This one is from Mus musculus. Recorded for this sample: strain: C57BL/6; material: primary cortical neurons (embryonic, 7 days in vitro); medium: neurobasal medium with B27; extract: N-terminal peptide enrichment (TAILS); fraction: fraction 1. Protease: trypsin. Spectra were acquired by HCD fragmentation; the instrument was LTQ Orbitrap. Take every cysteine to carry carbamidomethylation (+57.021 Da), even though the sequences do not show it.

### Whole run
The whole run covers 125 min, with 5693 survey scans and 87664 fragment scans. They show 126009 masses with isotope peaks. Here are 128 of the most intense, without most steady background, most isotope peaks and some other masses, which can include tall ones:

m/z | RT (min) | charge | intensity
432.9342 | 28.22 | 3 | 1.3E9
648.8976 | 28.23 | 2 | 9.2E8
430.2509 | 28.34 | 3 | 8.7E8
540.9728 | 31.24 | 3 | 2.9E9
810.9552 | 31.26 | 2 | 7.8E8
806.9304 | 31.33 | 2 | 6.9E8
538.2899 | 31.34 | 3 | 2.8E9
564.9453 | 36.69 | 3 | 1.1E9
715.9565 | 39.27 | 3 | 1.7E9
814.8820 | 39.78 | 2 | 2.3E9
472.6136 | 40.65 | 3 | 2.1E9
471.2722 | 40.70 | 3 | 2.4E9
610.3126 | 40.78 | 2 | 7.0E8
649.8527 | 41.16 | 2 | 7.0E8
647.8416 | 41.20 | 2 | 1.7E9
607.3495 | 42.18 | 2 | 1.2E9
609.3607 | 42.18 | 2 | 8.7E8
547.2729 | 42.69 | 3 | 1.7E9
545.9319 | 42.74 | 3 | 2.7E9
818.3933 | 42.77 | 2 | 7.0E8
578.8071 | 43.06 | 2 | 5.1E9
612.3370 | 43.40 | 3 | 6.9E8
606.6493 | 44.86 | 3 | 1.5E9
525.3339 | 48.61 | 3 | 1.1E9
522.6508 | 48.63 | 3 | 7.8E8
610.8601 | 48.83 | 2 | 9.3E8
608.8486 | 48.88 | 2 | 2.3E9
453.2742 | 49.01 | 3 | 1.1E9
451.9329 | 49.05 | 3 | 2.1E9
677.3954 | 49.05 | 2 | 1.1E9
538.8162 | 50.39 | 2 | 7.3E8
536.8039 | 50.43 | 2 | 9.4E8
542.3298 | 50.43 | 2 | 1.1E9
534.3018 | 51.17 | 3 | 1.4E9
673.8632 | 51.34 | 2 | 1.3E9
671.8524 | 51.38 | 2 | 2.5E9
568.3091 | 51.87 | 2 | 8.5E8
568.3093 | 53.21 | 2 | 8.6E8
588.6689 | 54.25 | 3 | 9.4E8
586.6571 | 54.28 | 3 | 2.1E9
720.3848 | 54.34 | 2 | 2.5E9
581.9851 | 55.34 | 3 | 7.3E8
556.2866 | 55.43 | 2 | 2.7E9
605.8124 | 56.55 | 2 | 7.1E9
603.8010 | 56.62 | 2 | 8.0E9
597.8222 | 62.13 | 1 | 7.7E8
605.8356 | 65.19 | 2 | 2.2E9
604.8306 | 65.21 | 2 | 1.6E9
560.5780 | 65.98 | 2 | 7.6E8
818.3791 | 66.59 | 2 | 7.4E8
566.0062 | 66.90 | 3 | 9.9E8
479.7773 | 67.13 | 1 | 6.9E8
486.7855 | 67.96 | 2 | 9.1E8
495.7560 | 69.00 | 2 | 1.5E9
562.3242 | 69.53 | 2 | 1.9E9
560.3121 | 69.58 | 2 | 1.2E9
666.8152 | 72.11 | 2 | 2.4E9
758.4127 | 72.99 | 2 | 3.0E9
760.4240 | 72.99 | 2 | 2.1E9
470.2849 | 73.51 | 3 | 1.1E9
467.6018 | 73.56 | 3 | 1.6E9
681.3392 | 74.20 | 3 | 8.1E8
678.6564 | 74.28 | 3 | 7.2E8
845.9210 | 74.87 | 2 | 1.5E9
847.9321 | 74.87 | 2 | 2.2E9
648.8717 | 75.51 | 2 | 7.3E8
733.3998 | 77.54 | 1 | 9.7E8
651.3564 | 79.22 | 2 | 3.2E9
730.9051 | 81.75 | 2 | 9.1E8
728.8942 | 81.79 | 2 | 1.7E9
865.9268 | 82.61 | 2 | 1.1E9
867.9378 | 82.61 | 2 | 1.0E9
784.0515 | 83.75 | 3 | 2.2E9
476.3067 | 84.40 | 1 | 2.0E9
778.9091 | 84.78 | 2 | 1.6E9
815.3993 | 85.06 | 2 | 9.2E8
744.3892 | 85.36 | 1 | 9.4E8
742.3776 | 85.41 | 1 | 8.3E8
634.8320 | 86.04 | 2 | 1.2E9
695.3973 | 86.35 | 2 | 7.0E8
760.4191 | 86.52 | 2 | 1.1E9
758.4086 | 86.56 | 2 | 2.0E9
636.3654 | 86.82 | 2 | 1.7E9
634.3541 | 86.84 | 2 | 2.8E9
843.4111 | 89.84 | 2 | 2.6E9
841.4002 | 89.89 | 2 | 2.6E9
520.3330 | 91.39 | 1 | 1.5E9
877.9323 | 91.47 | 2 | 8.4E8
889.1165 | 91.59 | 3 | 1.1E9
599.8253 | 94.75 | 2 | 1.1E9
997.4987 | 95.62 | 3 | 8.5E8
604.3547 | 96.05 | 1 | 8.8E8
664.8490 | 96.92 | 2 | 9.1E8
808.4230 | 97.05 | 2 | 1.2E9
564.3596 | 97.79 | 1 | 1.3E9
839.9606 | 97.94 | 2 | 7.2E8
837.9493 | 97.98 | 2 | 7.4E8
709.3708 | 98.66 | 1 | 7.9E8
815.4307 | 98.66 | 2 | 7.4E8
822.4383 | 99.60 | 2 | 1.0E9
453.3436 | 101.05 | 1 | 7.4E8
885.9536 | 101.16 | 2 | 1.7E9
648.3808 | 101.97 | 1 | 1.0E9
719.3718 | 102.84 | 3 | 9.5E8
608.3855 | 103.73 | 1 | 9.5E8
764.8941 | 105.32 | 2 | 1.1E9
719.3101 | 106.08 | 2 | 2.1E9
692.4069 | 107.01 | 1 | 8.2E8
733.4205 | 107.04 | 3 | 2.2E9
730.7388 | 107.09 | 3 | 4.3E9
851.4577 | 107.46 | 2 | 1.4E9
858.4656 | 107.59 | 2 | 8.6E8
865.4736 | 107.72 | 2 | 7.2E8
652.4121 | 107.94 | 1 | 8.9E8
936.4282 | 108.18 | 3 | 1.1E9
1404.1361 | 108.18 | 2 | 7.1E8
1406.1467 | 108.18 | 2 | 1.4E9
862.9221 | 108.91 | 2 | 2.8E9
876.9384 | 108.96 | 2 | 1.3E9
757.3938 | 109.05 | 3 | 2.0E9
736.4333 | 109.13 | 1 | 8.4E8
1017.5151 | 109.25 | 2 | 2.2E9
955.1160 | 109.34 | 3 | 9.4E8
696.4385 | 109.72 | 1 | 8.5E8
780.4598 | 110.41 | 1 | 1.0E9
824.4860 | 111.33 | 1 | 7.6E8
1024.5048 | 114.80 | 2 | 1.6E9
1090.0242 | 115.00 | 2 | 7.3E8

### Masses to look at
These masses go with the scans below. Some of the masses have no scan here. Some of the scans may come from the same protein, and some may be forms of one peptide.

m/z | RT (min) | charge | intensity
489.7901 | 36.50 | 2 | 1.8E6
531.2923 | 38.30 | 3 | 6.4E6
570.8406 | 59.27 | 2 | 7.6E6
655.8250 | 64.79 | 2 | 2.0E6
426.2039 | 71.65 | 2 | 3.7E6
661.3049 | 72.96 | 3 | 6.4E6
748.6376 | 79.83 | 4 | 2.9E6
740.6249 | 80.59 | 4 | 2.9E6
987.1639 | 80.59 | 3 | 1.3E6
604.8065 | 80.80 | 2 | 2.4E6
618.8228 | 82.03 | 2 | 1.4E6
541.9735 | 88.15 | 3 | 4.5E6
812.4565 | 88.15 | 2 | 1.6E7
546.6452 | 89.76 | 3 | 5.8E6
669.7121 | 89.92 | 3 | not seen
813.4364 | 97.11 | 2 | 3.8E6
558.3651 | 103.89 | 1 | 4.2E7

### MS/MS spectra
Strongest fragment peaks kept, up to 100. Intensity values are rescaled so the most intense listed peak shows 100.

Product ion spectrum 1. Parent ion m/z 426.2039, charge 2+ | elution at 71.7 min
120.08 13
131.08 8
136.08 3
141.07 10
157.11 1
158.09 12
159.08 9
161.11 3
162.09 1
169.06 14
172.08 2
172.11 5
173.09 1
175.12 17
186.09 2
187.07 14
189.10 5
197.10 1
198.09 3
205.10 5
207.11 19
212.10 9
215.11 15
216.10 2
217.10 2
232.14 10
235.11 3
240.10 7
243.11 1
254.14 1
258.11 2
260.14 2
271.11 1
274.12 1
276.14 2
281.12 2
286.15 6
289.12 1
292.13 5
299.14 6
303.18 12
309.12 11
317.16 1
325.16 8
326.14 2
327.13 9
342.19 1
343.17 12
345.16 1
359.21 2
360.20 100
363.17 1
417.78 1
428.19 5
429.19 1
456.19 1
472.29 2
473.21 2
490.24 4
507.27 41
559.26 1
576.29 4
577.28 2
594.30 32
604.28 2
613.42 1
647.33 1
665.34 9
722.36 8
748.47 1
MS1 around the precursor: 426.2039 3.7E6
Fragment ions:
y1 175.12
y2 232.14
y3 303.18
y4 360.20
y5 507.27
y5(2+) 254.14
y6 594.30
y7 665.34
y8 722.36
b2 187.07
b3 258.11
y1-18 157.11
y1-17 158.09
y2-17 215.11
y3-17 286.15
y4-18 342.19
y4-17 343.17
y5-17 490.24
y6-18 576.29
y6-17 577.28
y7-18 647.33
b2-18 169.06
b3-18 240.10
b4-18 327.13
a2 159.08
internal GAG 186.09
internal GAS-18 198.09
internal FG 205.10
internal SF-28 207.11
internal GAS 216.10
internal SF-18 217.10
internal SF 235.11
internal SFG-18 274.12
internal FGA 276.14
internal SFG 292.13
internal GASF 363.17
immonium F 120.08
Top candidate: EGASFGAGR
Certainty: near certain

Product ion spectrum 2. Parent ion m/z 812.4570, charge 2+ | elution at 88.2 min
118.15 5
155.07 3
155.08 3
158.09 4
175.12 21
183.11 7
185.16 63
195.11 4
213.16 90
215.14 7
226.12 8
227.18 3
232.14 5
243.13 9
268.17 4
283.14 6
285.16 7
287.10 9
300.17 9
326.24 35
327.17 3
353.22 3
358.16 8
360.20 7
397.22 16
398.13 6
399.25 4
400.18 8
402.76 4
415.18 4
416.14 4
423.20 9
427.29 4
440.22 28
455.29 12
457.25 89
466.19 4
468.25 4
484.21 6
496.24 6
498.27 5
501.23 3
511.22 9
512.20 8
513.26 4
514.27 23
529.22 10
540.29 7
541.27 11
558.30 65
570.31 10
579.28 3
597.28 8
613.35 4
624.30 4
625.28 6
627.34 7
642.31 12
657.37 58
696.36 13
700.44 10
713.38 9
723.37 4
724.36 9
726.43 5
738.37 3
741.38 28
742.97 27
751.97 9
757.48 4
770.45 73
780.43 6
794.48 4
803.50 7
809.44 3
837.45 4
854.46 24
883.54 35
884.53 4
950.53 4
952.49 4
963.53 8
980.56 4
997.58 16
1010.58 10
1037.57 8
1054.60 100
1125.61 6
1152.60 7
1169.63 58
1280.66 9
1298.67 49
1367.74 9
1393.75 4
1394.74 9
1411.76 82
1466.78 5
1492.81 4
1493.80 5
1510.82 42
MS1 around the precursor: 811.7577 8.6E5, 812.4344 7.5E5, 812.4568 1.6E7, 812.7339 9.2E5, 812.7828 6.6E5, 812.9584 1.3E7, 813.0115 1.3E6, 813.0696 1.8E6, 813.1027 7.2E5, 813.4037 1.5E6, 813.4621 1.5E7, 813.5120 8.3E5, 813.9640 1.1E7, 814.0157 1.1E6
Fragment ions: nothing assigned
Top candidate: none found

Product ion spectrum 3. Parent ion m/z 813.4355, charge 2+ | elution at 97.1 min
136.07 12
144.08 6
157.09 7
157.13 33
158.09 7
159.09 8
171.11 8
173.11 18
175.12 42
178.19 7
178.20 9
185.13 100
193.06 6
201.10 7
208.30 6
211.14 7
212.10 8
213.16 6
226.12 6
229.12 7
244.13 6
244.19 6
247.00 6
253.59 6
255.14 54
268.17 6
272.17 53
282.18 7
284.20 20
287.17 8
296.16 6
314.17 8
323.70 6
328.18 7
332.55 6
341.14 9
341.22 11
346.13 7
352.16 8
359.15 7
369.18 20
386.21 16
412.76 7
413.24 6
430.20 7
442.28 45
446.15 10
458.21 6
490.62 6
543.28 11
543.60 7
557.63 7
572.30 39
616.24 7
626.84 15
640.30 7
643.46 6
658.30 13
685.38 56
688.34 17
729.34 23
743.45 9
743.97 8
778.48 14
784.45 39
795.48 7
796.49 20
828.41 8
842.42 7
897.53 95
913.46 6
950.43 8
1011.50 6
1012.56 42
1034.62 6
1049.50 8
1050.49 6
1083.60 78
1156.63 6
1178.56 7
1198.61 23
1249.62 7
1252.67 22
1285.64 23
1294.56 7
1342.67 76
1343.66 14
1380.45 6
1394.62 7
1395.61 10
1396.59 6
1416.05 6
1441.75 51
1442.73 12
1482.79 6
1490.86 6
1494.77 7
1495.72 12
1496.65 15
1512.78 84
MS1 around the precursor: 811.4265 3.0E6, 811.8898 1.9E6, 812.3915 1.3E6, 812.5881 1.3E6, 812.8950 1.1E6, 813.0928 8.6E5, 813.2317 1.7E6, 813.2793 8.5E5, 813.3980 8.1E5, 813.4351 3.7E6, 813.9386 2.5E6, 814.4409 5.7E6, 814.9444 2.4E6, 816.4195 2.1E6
Fragment ions: nothing assigned
Top candidate: no peptide assigned

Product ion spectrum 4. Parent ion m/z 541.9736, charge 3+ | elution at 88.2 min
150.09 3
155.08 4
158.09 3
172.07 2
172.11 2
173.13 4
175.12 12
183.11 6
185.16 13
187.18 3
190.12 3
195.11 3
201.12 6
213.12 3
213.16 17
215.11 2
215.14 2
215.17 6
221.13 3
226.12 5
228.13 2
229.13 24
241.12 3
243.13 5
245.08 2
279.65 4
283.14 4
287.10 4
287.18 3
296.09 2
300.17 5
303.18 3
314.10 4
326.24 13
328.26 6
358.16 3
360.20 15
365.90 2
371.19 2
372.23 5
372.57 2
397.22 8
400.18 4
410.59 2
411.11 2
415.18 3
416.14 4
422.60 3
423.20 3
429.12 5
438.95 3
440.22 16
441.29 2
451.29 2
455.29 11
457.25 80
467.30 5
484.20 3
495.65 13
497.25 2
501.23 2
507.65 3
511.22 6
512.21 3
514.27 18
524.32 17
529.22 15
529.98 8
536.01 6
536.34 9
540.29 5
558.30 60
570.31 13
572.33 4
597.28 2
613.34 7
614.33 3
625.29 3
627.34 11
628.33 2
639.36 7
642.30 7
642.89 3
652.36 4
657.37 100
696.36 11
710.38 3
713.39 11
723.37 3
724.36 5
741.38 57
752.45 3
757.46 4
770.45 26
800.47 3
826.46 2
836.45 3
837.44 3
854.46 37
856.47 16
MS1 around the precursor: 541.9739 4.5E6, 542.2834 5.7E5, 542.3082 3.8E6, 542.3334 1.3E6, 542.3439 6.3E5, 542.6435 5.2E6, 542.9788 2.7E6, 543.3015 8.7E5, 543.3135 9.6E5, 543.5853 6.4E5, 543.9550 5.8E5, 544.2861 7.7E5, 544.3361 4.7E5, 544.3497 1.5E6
Fragment ions: nothing assigned
Top candidate: none found

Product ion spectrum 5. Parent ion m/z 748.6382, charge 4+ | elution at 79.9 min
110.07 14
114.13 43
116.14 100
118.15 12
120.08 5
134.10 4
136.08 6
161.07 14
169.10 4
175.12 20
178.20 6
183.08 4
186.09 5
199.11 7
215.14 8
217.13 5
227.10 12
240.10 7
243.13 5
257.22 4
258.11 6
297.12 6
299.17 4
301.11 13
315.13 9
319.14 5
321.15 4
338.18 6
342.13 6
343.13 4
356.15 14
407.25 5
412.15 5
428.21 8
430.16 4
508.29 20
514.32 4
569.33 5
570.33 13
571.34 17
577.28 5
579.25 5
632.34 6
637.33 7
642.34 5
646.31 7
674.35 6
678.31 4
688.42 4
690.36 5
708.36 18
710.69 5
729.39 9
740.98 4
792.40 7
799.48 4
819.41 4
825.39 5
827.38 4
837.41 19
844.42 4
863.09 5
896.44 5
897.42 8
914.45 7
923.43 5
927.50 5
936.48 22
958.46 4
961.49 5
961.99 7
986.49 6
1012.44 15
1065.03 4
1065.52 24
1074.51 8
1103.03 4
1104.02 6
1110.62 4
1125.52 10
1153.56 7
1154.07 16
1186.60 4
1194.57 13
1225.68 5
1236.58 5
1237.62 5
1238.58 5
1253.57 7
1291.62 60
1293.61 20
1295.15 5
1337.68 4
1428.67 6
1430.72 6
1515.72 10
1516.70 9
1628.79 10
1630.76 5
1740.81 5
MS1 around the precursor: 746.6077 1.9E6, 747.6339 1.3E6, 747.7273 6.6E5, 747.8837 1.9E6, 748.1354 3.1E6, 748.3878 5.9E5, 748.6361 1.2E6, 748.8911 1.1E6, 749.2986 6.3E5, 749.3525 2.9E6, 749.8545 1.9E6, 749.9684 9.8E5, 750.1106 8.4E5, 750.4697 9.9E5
Fragment ions:
y1 175.12
y2 338.18
y4 508.29
y5 637.33
y6 708.36
y7 837.41
y8 936.48
y9 1065.52
y10 1194.57
y11 1291.62
y11(2+) 646.31
y12 1428.67
y13 1515.72
y14 1628.79
y20(2+) 1103.03
y21(2+) 1153.56
y6-18 690.36
y7-18 819.41
a1 118.15
internal EQG-18 297.12
internal QGI 299.17
internal EQG 315.13
internal PEE 356.15
internal LEQG 428.21
immonium H 110.07
immonium Y 136.08
y21(2+) isotope 1154.07
Top candidate: (me2+4)-LLEQGITGPEGHVLSHPEEVEAEAVYR
Certainty: very likely

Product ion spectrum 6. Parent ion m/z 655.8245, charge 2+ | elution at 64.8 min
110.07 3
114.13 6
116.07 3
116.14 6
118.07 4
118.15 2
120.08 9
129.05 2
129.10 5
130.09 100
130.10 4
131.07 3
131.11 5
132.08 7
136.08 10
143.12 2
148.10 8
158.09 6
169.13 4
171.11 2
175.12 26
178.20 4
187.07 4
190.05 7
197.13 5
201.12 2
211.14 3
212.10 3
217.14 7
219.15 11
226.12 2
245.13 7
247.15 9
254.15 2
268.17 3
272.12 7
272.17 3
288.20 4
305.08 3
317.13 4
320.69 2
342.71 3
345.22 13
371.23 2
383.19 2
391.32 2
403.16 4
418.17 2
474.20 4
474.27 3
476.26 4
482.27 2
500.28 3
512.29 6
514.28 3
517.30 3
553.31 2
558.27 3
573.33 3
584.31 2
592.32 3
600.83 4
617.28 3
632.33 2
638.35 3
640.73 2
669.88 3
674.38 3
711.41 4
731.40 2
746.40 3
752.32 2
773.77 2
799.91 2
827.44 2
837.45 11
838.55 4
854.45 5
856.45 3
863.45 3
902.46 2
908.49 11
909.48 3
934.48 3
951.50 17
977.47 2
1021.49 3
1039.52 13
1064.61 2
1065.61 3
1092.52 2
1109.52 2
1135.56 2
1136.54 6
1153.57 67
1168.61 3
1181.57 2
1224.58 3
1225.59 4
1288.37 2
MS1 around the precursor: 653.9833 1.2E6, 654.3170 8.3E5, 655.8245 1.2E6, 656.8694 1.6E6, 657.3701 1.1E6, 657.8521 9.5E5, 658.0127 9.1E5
Fragment ions:
y1 175.12
y2 288.20
y3 345.22
y4 474.27
y5 573.33
y6 674.38
y7 837.45
y8 908.49
y9 1039.52
y10 1153.57
b2 272.12
b3 403.16
b4 474.20
b10 1136.54
y1-17 158.09
y10-18 1135.56
a1 130.09
internal GI-28 143.12
internal GI 171.11
internal EG 187.07
internal TV 201.12
internal NMA 317.13
immonium Y 136.08
Top candidate: (me2)-ENMAYTVEGIR
Certainty: very likely

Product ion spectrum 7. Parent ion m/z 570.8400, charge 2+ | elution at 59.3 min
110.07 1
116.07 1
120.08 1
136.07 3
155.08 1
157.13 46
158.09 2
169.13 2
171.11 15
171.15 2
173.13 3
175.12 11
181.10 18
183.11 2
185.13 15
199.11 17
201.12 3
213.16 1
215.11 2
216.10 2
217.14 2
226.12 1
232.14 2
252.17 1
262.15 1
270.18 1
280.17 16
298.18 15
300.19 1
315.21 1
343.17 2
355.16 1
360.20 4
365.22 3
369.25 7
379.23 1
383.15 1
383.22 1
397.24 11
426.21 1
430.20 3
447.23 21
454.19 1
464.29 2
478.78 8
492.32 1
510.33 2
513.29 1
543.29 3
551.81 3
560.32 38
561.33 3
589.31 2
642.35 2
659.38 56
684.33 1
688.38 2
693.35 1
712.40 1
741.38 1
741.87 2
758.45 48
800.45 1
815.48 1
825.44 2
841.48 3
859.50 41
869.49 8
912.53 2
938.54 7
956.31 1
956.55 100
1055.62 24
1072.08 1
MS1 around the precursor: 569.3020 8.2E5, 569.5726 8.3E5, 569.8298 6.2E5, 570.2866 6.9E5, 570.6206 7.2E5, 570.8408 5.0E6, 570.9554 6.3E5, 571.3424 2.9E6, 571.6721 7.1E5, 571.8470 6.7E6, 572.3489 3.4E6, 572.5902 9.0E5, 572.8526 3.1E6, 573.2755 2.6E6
Fragment ions:
y1 175.12
y2 232.14
y3 360.20
y4 447.23
y5 560.32
y6 659.38
y7 758.45
y8 859.50
y9 956.55
y9(2+) 478.78
y10 1055.62
b2 185.13
y1-17 158.09
y2-17 215.11
y3-17 343.17
y4-17 430.20
y5-17 543.29
y6-17 642.35
y9-18 938.54
b4-18 365.22
b5-18 464.29
a2 157.13
internal PT-28 171.11
internal TV-28 173.13
internal PT-18 181.10
internal TV-18 183.11
internal PT 199.11
internal TV 201.12
internal VI 213.16
internal SQ 216.10
internal VPT-18 280.17
internal VPT 298.18
internal TVV 300.19
internal VPTV 397.24
internal PTVVI 510.33
Top candidate: (me2)-GVPTVVISQGR
Certainty: very likely

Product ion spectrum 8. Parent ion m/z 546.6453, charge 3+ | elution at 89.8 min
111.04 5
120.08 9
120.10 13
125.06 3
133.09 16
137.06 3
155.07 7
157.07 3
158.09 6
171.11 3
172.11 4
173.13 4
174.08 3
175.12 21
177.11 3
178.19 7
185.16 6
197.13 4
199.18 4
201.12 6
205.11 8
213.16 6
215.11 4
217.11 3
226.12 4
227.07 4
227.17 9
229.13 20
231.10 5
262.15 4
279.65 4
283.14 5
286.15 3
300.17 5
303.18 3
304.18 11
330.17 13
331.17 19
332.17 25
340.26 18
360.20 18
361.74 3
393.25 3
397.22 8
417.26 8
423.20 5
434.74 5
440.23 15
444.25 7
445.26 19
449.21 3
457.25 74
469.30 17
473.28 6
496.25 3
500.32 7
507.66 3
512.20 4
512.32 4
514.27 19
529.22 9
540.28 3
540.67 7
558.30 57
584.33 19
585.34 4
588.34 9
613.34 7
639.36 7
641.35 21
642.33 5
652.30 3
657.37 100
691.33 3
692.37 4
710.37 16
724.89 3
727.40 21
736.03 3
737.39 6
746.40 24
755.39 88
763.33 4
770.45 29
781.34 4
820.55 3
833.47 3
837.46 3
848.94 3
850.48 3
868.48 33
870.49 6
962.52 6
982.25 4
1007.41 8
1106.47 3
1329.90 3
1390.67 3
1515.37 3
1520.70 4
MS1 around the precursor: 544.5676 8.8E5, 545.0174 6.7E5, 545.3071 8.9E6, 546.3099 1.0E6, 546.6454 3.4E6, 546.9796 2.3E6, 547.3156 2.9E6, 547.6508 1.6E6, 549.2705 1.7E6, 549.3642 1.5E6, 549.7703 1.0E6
Fragment ions:
y1 175.12
y3 303.18
y4 360.20
y5 457.25
y5(2+) 229.13
y6 558.30
y6(2+) 279.65
y7 657.37
y8 770.45
b2 227.17
b3 340.26
b4 469.30
b5 584.33
b6 641.35
b7 755.39
b8 868.48
y1-17 158.09
y2-17 215.11
y3-17 286.15
y5-17 440.23
y6-18 540.28
y7-18 639.36
a2 199.18
a7 727.40
internal VT-28 173.13
internal VL-28 185.16
internal VT 201.12
internal VL 213.16
internal PGA 226.12
internal PGAG 283.14
Top candidate: (me2)-VVLEDGNLLVTPGAGR
Certainty: very likely

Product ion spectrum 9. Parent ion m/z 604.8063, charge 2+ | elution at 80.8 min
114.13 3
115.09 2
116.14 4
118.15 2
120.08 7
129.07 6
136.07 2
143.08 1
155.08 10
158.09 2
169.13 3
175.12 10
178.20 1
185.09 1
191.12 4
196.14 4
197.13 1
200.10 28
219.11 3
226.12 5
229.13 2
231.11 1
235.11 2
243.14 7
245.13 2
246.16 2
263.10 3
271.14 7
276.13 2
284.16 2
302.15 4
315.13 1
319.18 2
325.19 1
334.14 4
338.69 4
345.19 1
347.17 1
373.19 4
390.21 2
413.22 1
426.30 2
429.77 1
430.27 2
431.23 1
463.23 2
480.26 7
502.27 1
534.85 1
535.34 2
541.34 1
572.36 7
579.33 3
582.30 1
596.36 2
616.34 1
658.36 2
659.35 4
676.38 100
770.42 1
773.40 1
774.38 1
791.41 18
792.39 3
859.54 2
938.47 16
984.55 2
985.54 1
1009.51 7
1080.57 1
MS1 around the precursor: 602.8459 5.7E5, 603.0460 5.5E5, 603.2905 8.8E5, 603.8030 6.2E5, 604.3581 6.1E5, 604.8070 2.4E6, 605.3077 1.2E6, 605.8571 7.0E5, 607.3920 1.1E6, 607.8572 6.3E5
Fragment ions:
y1 175.12
y2 246.16
y4 480.26
y5 579.33
y6 676.38
y6(2+) 338.69
y7 791.41
y8 938.47
y9 1009.51
b2 129.07
b3 200.10
b4 271.14
y1-17 158.09
y2-17 229.13
y4-17 463.23
y6-18 658.36
y6-17 659.35
y7-18 773.40
y7-17 774.38
a4 243.14
internal AA-28 115.09
internal AA 143.08
internal PV-28 169.13
internal AF-28 191.12
internal PV 197.13
internal AF 219.11
internal SF 235.11
internal FD 263.10
internal PVS 284.16
internal AFD 334.14
internal GAAF 347.17
internal PVSF 431.23
internal PVSFA 502.27
immonium F 120.08
Top candidate: AGAAFDPVSFAR
Certainty: near certain

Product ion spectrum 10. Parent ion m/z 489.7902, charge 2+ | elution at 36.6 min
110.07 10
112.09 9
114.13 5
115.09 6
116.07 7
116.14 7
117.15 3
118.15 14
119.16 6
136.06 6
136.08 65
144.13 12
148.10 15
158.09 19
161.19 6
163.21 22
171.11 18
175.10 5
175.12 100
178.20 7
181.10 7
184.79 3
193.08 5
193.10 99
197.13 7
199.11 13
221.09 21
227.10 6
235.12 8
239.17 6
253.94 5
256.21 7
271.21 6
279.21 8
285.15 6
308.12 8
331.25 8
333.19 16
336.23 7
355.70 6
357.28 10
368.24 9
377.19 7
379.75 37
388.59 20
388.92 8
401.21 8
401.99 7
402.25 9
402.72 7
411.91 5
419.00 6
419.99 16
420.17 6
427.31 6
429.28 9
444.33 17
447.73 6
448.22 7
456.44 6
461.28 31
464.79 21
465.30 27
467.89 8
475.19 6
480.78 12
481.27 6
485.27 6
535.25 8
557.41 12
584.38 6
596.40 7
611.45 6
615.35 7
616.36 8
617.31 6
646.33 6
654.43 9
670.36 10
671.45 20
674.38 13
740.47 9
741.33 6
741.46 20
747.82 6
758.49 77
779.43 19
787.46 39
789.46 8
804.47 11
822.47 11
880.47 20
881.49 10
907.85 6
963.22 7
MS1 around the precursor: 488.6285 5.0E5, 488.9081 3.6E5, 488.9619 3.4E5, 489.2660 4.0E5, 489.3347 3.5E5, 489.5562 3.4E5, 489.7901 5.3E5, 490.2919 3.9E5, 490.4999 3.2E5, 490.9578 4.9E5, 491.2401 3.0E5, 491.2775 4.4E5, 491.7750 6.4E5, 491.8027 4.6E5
Fragment ions:
y1 175.12
y2 331.25
y3 444.33
y4 557.41
y4(2+) 279.21
y5 671.45
y5(2+) 336.23
y6 758.49
y6(2+) 379.75
y7(2+) 461.28
b2 221.09
b3 308.12
b5 535.25
b7 804.47
y1-17 158.09
y3-17 427.31
y5-17 654.43
y6-18 740.47
y6-17 741.46
a2 193.10
parent-18(2+) 480.78
parent-17(2+) 481.27
immonium R-17 112.09
immonium Y 136.08
Top candidate: GYSNLLK(me2)R
Certainty: very likely

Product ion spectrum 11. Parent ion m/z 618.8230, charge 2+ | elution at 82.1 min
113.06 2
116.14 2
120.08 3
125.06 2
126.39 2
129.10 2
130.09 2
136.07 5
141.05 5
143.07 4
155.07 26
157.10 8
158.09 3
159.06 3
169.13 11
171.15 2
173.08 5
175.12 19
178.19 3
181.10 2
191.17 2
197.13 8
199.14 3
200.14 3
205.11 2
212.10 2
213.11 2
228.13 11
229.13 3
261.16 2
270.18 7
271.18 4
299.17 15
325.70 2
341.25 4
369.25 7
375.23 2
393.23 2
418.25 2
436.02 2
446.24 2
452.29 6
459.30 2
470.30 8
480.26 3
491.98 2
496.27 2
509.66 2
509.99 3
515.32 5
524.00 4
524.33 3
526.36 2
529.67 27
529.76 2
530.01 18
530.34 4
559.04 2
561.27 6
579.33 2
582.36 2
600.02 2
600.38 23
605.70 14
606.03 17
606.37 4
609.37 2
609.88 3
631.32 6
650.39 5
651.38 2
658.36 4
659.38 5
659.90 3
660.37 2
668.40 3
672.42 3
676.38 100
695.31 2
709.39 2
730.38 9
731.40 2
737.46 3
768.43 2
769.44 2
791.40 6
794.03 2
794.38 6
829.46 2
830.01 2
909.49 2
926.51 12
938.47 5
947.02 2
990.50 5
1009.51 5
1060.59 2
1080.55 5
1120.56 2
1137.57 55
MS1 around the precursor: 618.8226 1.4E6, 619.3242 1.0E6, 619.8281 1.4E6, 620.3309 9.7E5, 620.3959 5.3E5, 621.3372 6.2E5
Compared with scan 9, the neutral mass is about 28.03 Da heavier. Shared peaks include scan 9's y1, y4, y5, y6, y7, y8 and y9. Shifted by that mass: scan 9's b2 to 157.10, b3 to 228.13, b4 to 299.17.
Fragment ions:
y1 175.12
y3 393.23
y4 480.26
y5 579.33
y6 676.38
y7 791.40
y8 938.47
y9 1009.51
y10 1080.55
y11 1137.57
b2 157.10
b3 228.13
b4 299.17
b5 446.24
b6 561.27
y1-17 158.09
y2-17 229.13
y6-18 658.36
y11-17 1120.56
a2 129.10
a3 200.14
a4 271.18
a5 418.25
internal PV-28 169.13
internal PV 197.13
immonium F 120.08
Top candidate: (me2)-AGAAFDPVSFAR
Certainty: very likely

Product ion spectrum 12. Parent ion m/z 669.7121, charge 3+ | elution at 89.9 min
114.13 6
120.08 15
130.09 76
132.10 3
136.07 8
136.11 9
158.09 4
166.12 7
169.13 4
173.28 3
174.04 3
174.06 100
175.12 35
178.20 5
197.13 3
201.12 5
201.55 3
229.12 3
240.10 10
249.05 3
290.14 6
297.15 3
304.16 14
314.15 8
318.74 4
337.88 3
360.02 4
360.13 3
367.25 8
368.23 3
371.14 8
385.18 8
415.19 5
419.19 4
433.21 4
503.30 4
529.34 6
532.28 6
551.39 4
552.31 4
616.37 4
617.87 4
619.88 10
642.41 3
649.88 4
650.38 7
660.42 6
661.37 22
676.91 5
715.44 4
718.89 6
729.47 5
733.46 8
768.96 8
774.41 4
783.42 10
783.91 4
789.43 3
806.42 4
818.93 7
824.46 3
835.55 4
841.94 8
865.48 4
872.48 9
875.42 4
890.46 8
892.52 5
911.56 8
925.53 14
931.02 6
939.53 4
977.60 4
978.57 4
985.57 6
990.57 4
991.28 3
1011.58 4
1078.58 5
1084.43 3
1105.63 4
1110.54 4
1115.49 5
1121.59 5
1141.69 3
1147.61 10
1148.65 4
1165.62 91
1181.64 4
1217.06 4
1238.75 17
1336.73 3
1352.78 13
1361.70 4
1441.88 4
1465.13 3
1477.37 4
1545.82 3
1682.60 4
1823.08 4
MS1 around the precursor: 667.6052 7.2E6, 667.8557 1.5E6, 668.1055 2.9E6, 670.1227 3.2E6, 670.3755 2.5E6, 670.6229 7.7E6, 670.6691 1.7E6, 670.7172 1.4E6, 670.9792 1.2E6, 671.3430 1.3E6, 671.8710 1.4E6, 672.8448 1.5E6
Fragment ions:
y1 175.12
y2 290.14
y3 419.19
y7 872.48
y8 985.57
y9 1141.69
y10 1238.75
y10(2+) 619.88
y11 1352.78
y11(2+) 676.91
y13(2+) 768.96
y16(2+) 925.53
b2 229.12
y1-17 158.09
y14-17(2+) 824.46
a1 130.09
a2 201.12
internal ANQ 314.15
internal NPK(me2) 368.23
internal ANQA 385.18
Top candidate: (me2)-EANQAINPK(me2)LLQLVEDR
Certainty: very likely

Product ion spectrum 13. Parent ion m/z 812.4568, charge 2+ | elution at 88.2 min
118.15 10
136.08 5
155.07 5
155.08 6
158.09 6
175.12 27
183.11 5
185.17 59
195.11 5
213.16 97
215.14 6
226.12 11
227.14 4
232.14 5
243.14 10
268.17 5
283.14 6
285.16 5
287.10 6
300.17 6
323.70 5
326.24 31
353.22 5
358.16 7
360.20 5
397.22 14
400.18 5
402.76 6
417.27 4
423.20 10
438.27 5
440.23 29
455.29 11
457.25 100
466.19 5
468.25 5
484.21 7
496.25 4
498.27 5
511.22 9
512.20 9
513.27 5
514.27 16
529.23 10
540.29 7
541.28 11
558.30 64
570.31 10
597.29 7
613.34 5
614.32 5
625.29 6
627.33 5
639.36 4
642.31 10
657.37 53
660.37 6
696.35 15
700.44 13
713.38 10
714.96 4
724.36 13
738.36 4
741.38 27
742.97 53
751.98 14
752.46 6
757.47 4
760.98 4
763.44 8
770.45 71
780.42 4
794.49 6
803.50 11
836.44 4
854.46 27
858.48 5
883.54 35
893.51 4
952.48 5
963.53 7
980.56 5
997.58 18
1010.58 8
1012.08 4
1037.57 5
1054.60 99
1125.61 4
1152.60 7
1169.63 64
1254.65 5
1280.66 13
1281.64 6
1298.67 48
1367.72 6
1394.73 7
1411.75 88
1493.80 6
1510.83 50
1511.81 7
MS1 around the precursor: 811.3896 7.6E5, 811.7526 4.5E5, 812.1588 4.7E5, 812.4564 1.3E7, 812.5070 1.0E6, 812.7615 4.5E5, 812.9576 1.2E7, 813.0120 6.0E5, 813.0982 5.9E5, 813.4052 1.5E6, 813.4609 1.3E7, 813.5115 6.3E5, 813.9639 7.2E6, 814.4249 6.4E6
Fragment ions: nothing assigned
Top candidate: no confident match

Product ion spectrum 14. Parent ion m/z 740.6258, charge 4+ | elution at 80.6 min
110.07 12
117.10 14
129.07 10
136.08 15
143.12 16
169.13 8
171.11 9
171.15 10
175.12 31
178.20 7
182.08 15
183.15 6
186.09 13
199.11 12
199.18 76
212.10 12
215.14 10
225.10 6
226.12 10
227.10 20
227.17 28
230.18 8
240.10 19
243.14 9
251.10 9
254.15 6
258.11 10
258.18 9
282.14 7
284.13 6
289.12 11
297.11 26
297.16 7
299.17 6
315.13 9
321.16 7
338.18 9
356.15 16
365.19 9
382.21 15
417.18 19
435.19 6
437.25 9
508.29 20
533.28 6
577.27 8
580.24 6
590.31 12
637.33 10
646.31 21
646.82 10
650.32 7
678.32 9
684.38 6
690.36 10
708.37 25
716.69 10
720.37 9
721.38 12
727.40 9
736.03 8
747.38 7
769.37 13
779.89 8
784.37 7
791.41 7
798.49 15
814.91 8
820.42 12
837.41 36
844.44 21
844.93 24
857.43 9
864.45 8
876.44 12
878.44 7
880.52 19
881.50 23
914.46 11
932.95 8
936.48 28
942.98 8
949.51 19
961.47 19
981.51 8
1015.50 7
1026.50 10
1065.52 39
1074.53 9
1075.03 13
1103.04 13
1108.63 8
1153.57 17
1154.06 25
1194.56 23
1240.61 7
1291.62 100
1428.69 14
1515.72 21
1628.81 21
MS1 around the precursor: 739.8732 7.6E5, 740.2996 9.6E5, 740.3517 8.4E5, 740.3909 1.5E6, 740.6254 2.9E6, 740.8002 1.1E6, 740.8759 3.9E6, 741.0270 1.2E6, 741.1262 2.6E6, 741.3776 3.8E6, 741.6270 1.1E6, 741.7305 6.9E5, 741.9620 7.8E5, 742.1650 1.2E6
Against scan 5, the neutral mass is about 32.05 Da lighter. Recurring here: scan 5's y10, y11, y11(2+), y12, y13, y14, y20(2+) and y21(2+).
Fragment ions:
y1 175.12
y2 338.18
y3 437.25
y4 508.29
y5 637.33
y6 708.37
y7 837.41
y8 936.48
y9 1065.52
y10 1194.56
y11 1291.62
y11(2+) 646.31
y12 1428.69
y13 1515.72
y14 1628.81
y14(2+) 814.91
y16(2+) 932.95
y17(2+) 961.47
y19(2+) 1074.53
y19(3+) 716.69
y20(2+) 1103.04
y21(2+) 1153.57
y21(3+) 769.37
b2 227.17
y2-17 321.16
y6-18 690.36
a2 199.18
internal GI-28 143.12
internal GI 171.11
internal QG 186.09
internal PE-28 199.11
internal IT 215.14
internal SH 225.10
internal PE 227.10
internal EQ-18 240.10
internal LE 243.14
internal EQ 258.11
internal GPE 284.13
internal QGI 299.17
internal EQG 315.13
internal PEE 356.15
immonium H 110.07
immonium Y 136.08
y19(2+) isotope 1075.03
Top candidate: LLEQGITGPEGHVLSHPEEVEAEAVYR
Certainty: near certain

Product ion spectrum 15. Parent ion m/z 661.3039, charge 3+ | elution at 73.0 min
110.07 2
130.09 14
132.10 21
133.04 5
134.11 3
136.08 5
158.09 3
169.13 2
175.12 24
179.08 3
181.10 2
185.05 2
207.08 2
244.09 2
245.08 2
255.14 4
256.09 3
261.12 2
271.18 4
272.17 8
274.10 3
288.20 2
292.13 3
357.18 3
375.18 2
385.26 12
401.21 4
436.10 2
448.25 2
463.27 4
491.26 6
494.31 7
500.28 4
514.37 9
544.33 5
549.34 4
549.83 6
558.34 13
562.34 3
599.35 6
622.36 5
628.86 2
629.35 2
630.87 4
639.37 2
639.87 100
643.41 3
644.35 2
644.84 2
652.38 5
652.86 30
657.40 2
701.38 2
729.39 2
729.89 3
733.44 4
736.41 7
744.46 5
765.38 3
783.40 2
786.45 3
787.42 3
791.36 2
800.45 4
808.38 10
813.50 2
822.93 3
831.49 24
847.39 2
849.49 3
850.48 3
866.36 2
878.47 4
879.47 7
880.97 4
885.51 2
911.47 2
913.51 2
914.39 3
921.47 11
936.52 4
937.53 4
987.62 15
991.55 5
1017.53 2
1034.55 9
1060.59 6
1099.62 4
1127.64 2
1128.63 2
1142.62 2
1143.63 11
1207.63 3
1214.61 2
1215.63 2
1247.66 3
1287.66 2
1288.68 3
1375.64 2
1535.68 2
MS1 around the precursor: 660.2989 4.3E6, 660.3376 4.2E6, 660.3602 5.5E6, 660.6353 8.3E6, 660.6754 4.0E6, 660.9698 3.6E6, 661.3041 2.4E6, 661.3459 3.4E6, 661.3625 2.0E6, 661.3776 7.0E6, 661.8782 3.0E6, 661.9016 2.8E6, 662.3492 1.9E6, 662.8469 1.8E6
Fragment ions:
y1 175.12
y2 272.17
y3 385.26
y4 500.28
y5 599.35
y6 736.41
y7 849.49
y8 936.52
y10 1214.61
y1-17 158.09
y2-17 255.14
y7-18 831.49
immonium H 110.07
immonium C(cam) 133.04
immonium Y 136.08
y8 isotope 937.53
Top candidate: (me2+4)-ADSAACCDYSLHVDIPR
Certainty: very likely

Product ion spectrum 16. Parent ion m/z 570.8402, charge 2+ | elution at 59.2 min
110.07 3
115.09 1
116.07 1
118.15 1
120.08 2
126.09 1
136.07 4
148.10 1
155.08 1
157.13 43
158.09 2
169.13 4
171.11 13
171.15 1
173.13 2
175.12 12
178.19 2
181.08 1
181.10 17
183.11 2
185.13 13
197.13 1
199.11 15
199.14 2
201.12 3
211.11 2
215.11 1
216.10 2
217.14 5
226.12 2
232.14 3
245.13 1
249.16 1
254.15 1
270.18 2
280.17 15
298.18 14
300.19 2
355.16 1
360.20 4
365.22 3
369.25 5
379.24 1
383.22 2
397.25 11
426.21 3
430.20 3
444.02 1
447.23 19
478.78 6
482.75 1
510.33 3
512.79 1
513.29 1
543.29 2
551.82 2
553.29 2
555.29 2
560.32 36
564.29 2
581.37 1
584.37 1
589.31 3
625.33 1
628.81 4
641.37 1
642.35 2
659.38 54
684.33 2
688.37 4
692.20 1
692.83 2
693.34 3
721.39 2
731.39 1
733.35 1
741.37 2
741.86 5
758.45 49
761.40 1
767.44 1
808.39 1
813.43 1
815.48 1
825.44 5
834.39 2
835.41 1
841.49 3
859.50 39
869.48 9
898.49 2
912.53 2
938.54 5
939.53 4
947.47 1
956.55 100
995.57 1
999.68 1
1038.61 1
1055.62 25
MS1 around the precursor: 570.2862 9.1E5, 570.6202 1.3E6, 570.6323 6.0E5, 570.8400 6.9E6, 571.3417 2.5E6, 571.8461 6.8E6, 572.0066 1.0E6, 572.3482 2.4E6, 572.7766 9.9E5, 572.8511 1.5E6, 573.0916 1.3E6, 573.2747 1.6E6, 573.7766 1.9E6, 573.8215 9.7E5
Same precursor as scan 7 and at about the same time. Recurring here: scan 7's y4, y5, y6, y7, y8, y9, y9(2+) and y10.
Fragment ions:
y1 175.12
y2 232.14
y3 360.20
y4 447.23
y5 560.32
y6 659.38
y7 758.45
y8 859.50
y9 956.55
y9(2+) 478.78
y10 1055.62
b2 185.13
b6 581.37
y1-17 158.09
y2-17 215.11
y4-17 430.20
y5-17 543.29
y6-18 641.37
y8-18 841.49
y9-18 938.54
y9-17 939.53
b4-18 365.22
a2 157.13
internal VP-28 169.13
internal PT-28 171.11
internal VV-28 171.15
internal TV-28 173.13
internal PT-18 181.10
internal TV-18 183.11
internal VP 197.13
internal PT 199.11
internal VV 199.14
internal TV 201.12
internal SQ 216.10
internal VPT-18 280.17
internal VPT 298.18
internal TVV 300.19
internal VPTV 397.25
internal PTVVI 510.33
Top candidate: (me2)-GVPTVVISQGR
Certainty: very likely

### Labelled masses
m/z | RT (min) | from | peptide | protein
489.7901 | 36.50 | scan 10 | GYSNLLK(me2)R | Ddx5
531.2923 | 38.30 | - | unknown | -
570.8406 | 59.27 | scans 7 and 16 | (me2)-GVPTVVISQGR | Dpysl4
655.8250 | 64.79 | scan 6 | (me2)-ENMAYTVEGIR | Uqcrc2
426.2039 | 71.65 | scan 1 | EGASFGAGR | Syngr3
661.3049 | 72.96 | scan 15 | (me2+4)-ADSAACCDYSLHVDIPR | Dpysl4
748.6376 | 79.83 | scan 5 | (me2+4)-LLEQGITGPEGHVLSHPEEVEAEAVYR | Dpysl4
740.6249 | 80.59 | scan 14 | LLEQGITGPEGHVLSHPEEVEAEAVYR | Dpysl4
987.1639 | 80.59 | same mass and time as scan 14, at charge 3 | LLEQGITGPEGHVLSHPEEVEAEAVYR | Dpysl4
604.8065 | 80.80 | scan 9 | AGAAFDPVSFAR | Syngr3
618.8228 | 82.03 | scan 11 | (me2)-AGAAFDPVSFAR | Syngr3
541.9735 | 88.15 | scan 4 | unknown | -
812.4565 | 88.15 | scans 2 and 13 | unknown | -
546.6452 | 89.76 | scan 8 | (me2)-VVLEDGNLLVTPGAGR | Dpysl4
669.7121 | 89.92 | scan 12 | (me2)-EANQAINPK(me2)LLQLVEDR | Ddx5
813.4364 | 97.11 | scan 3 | unknown | -
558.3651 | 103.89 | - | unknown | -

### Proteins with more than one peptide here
- Scans 1, 9 and 11: 2 peptides of Synaptogyrin-3 (Syngr3, Q8R191). These scans cover residues 2-22 of its 229 residues.
- Scans 5, 7, 8, 14, 15 and 16: 4 peptides of Dihydropyrimidinase-related protein 4 (Dpysl4, O35098). These scans cover residues 127-143, 212-238 and 441-467 of its 572 residues.
- Scans 10 and 12: 2 peptides of Probable ATP-dependent RNA helicase DDX5 (Ddx5, Q61656). These scans cover residues 462-478 and 517-524 of its 614 residues.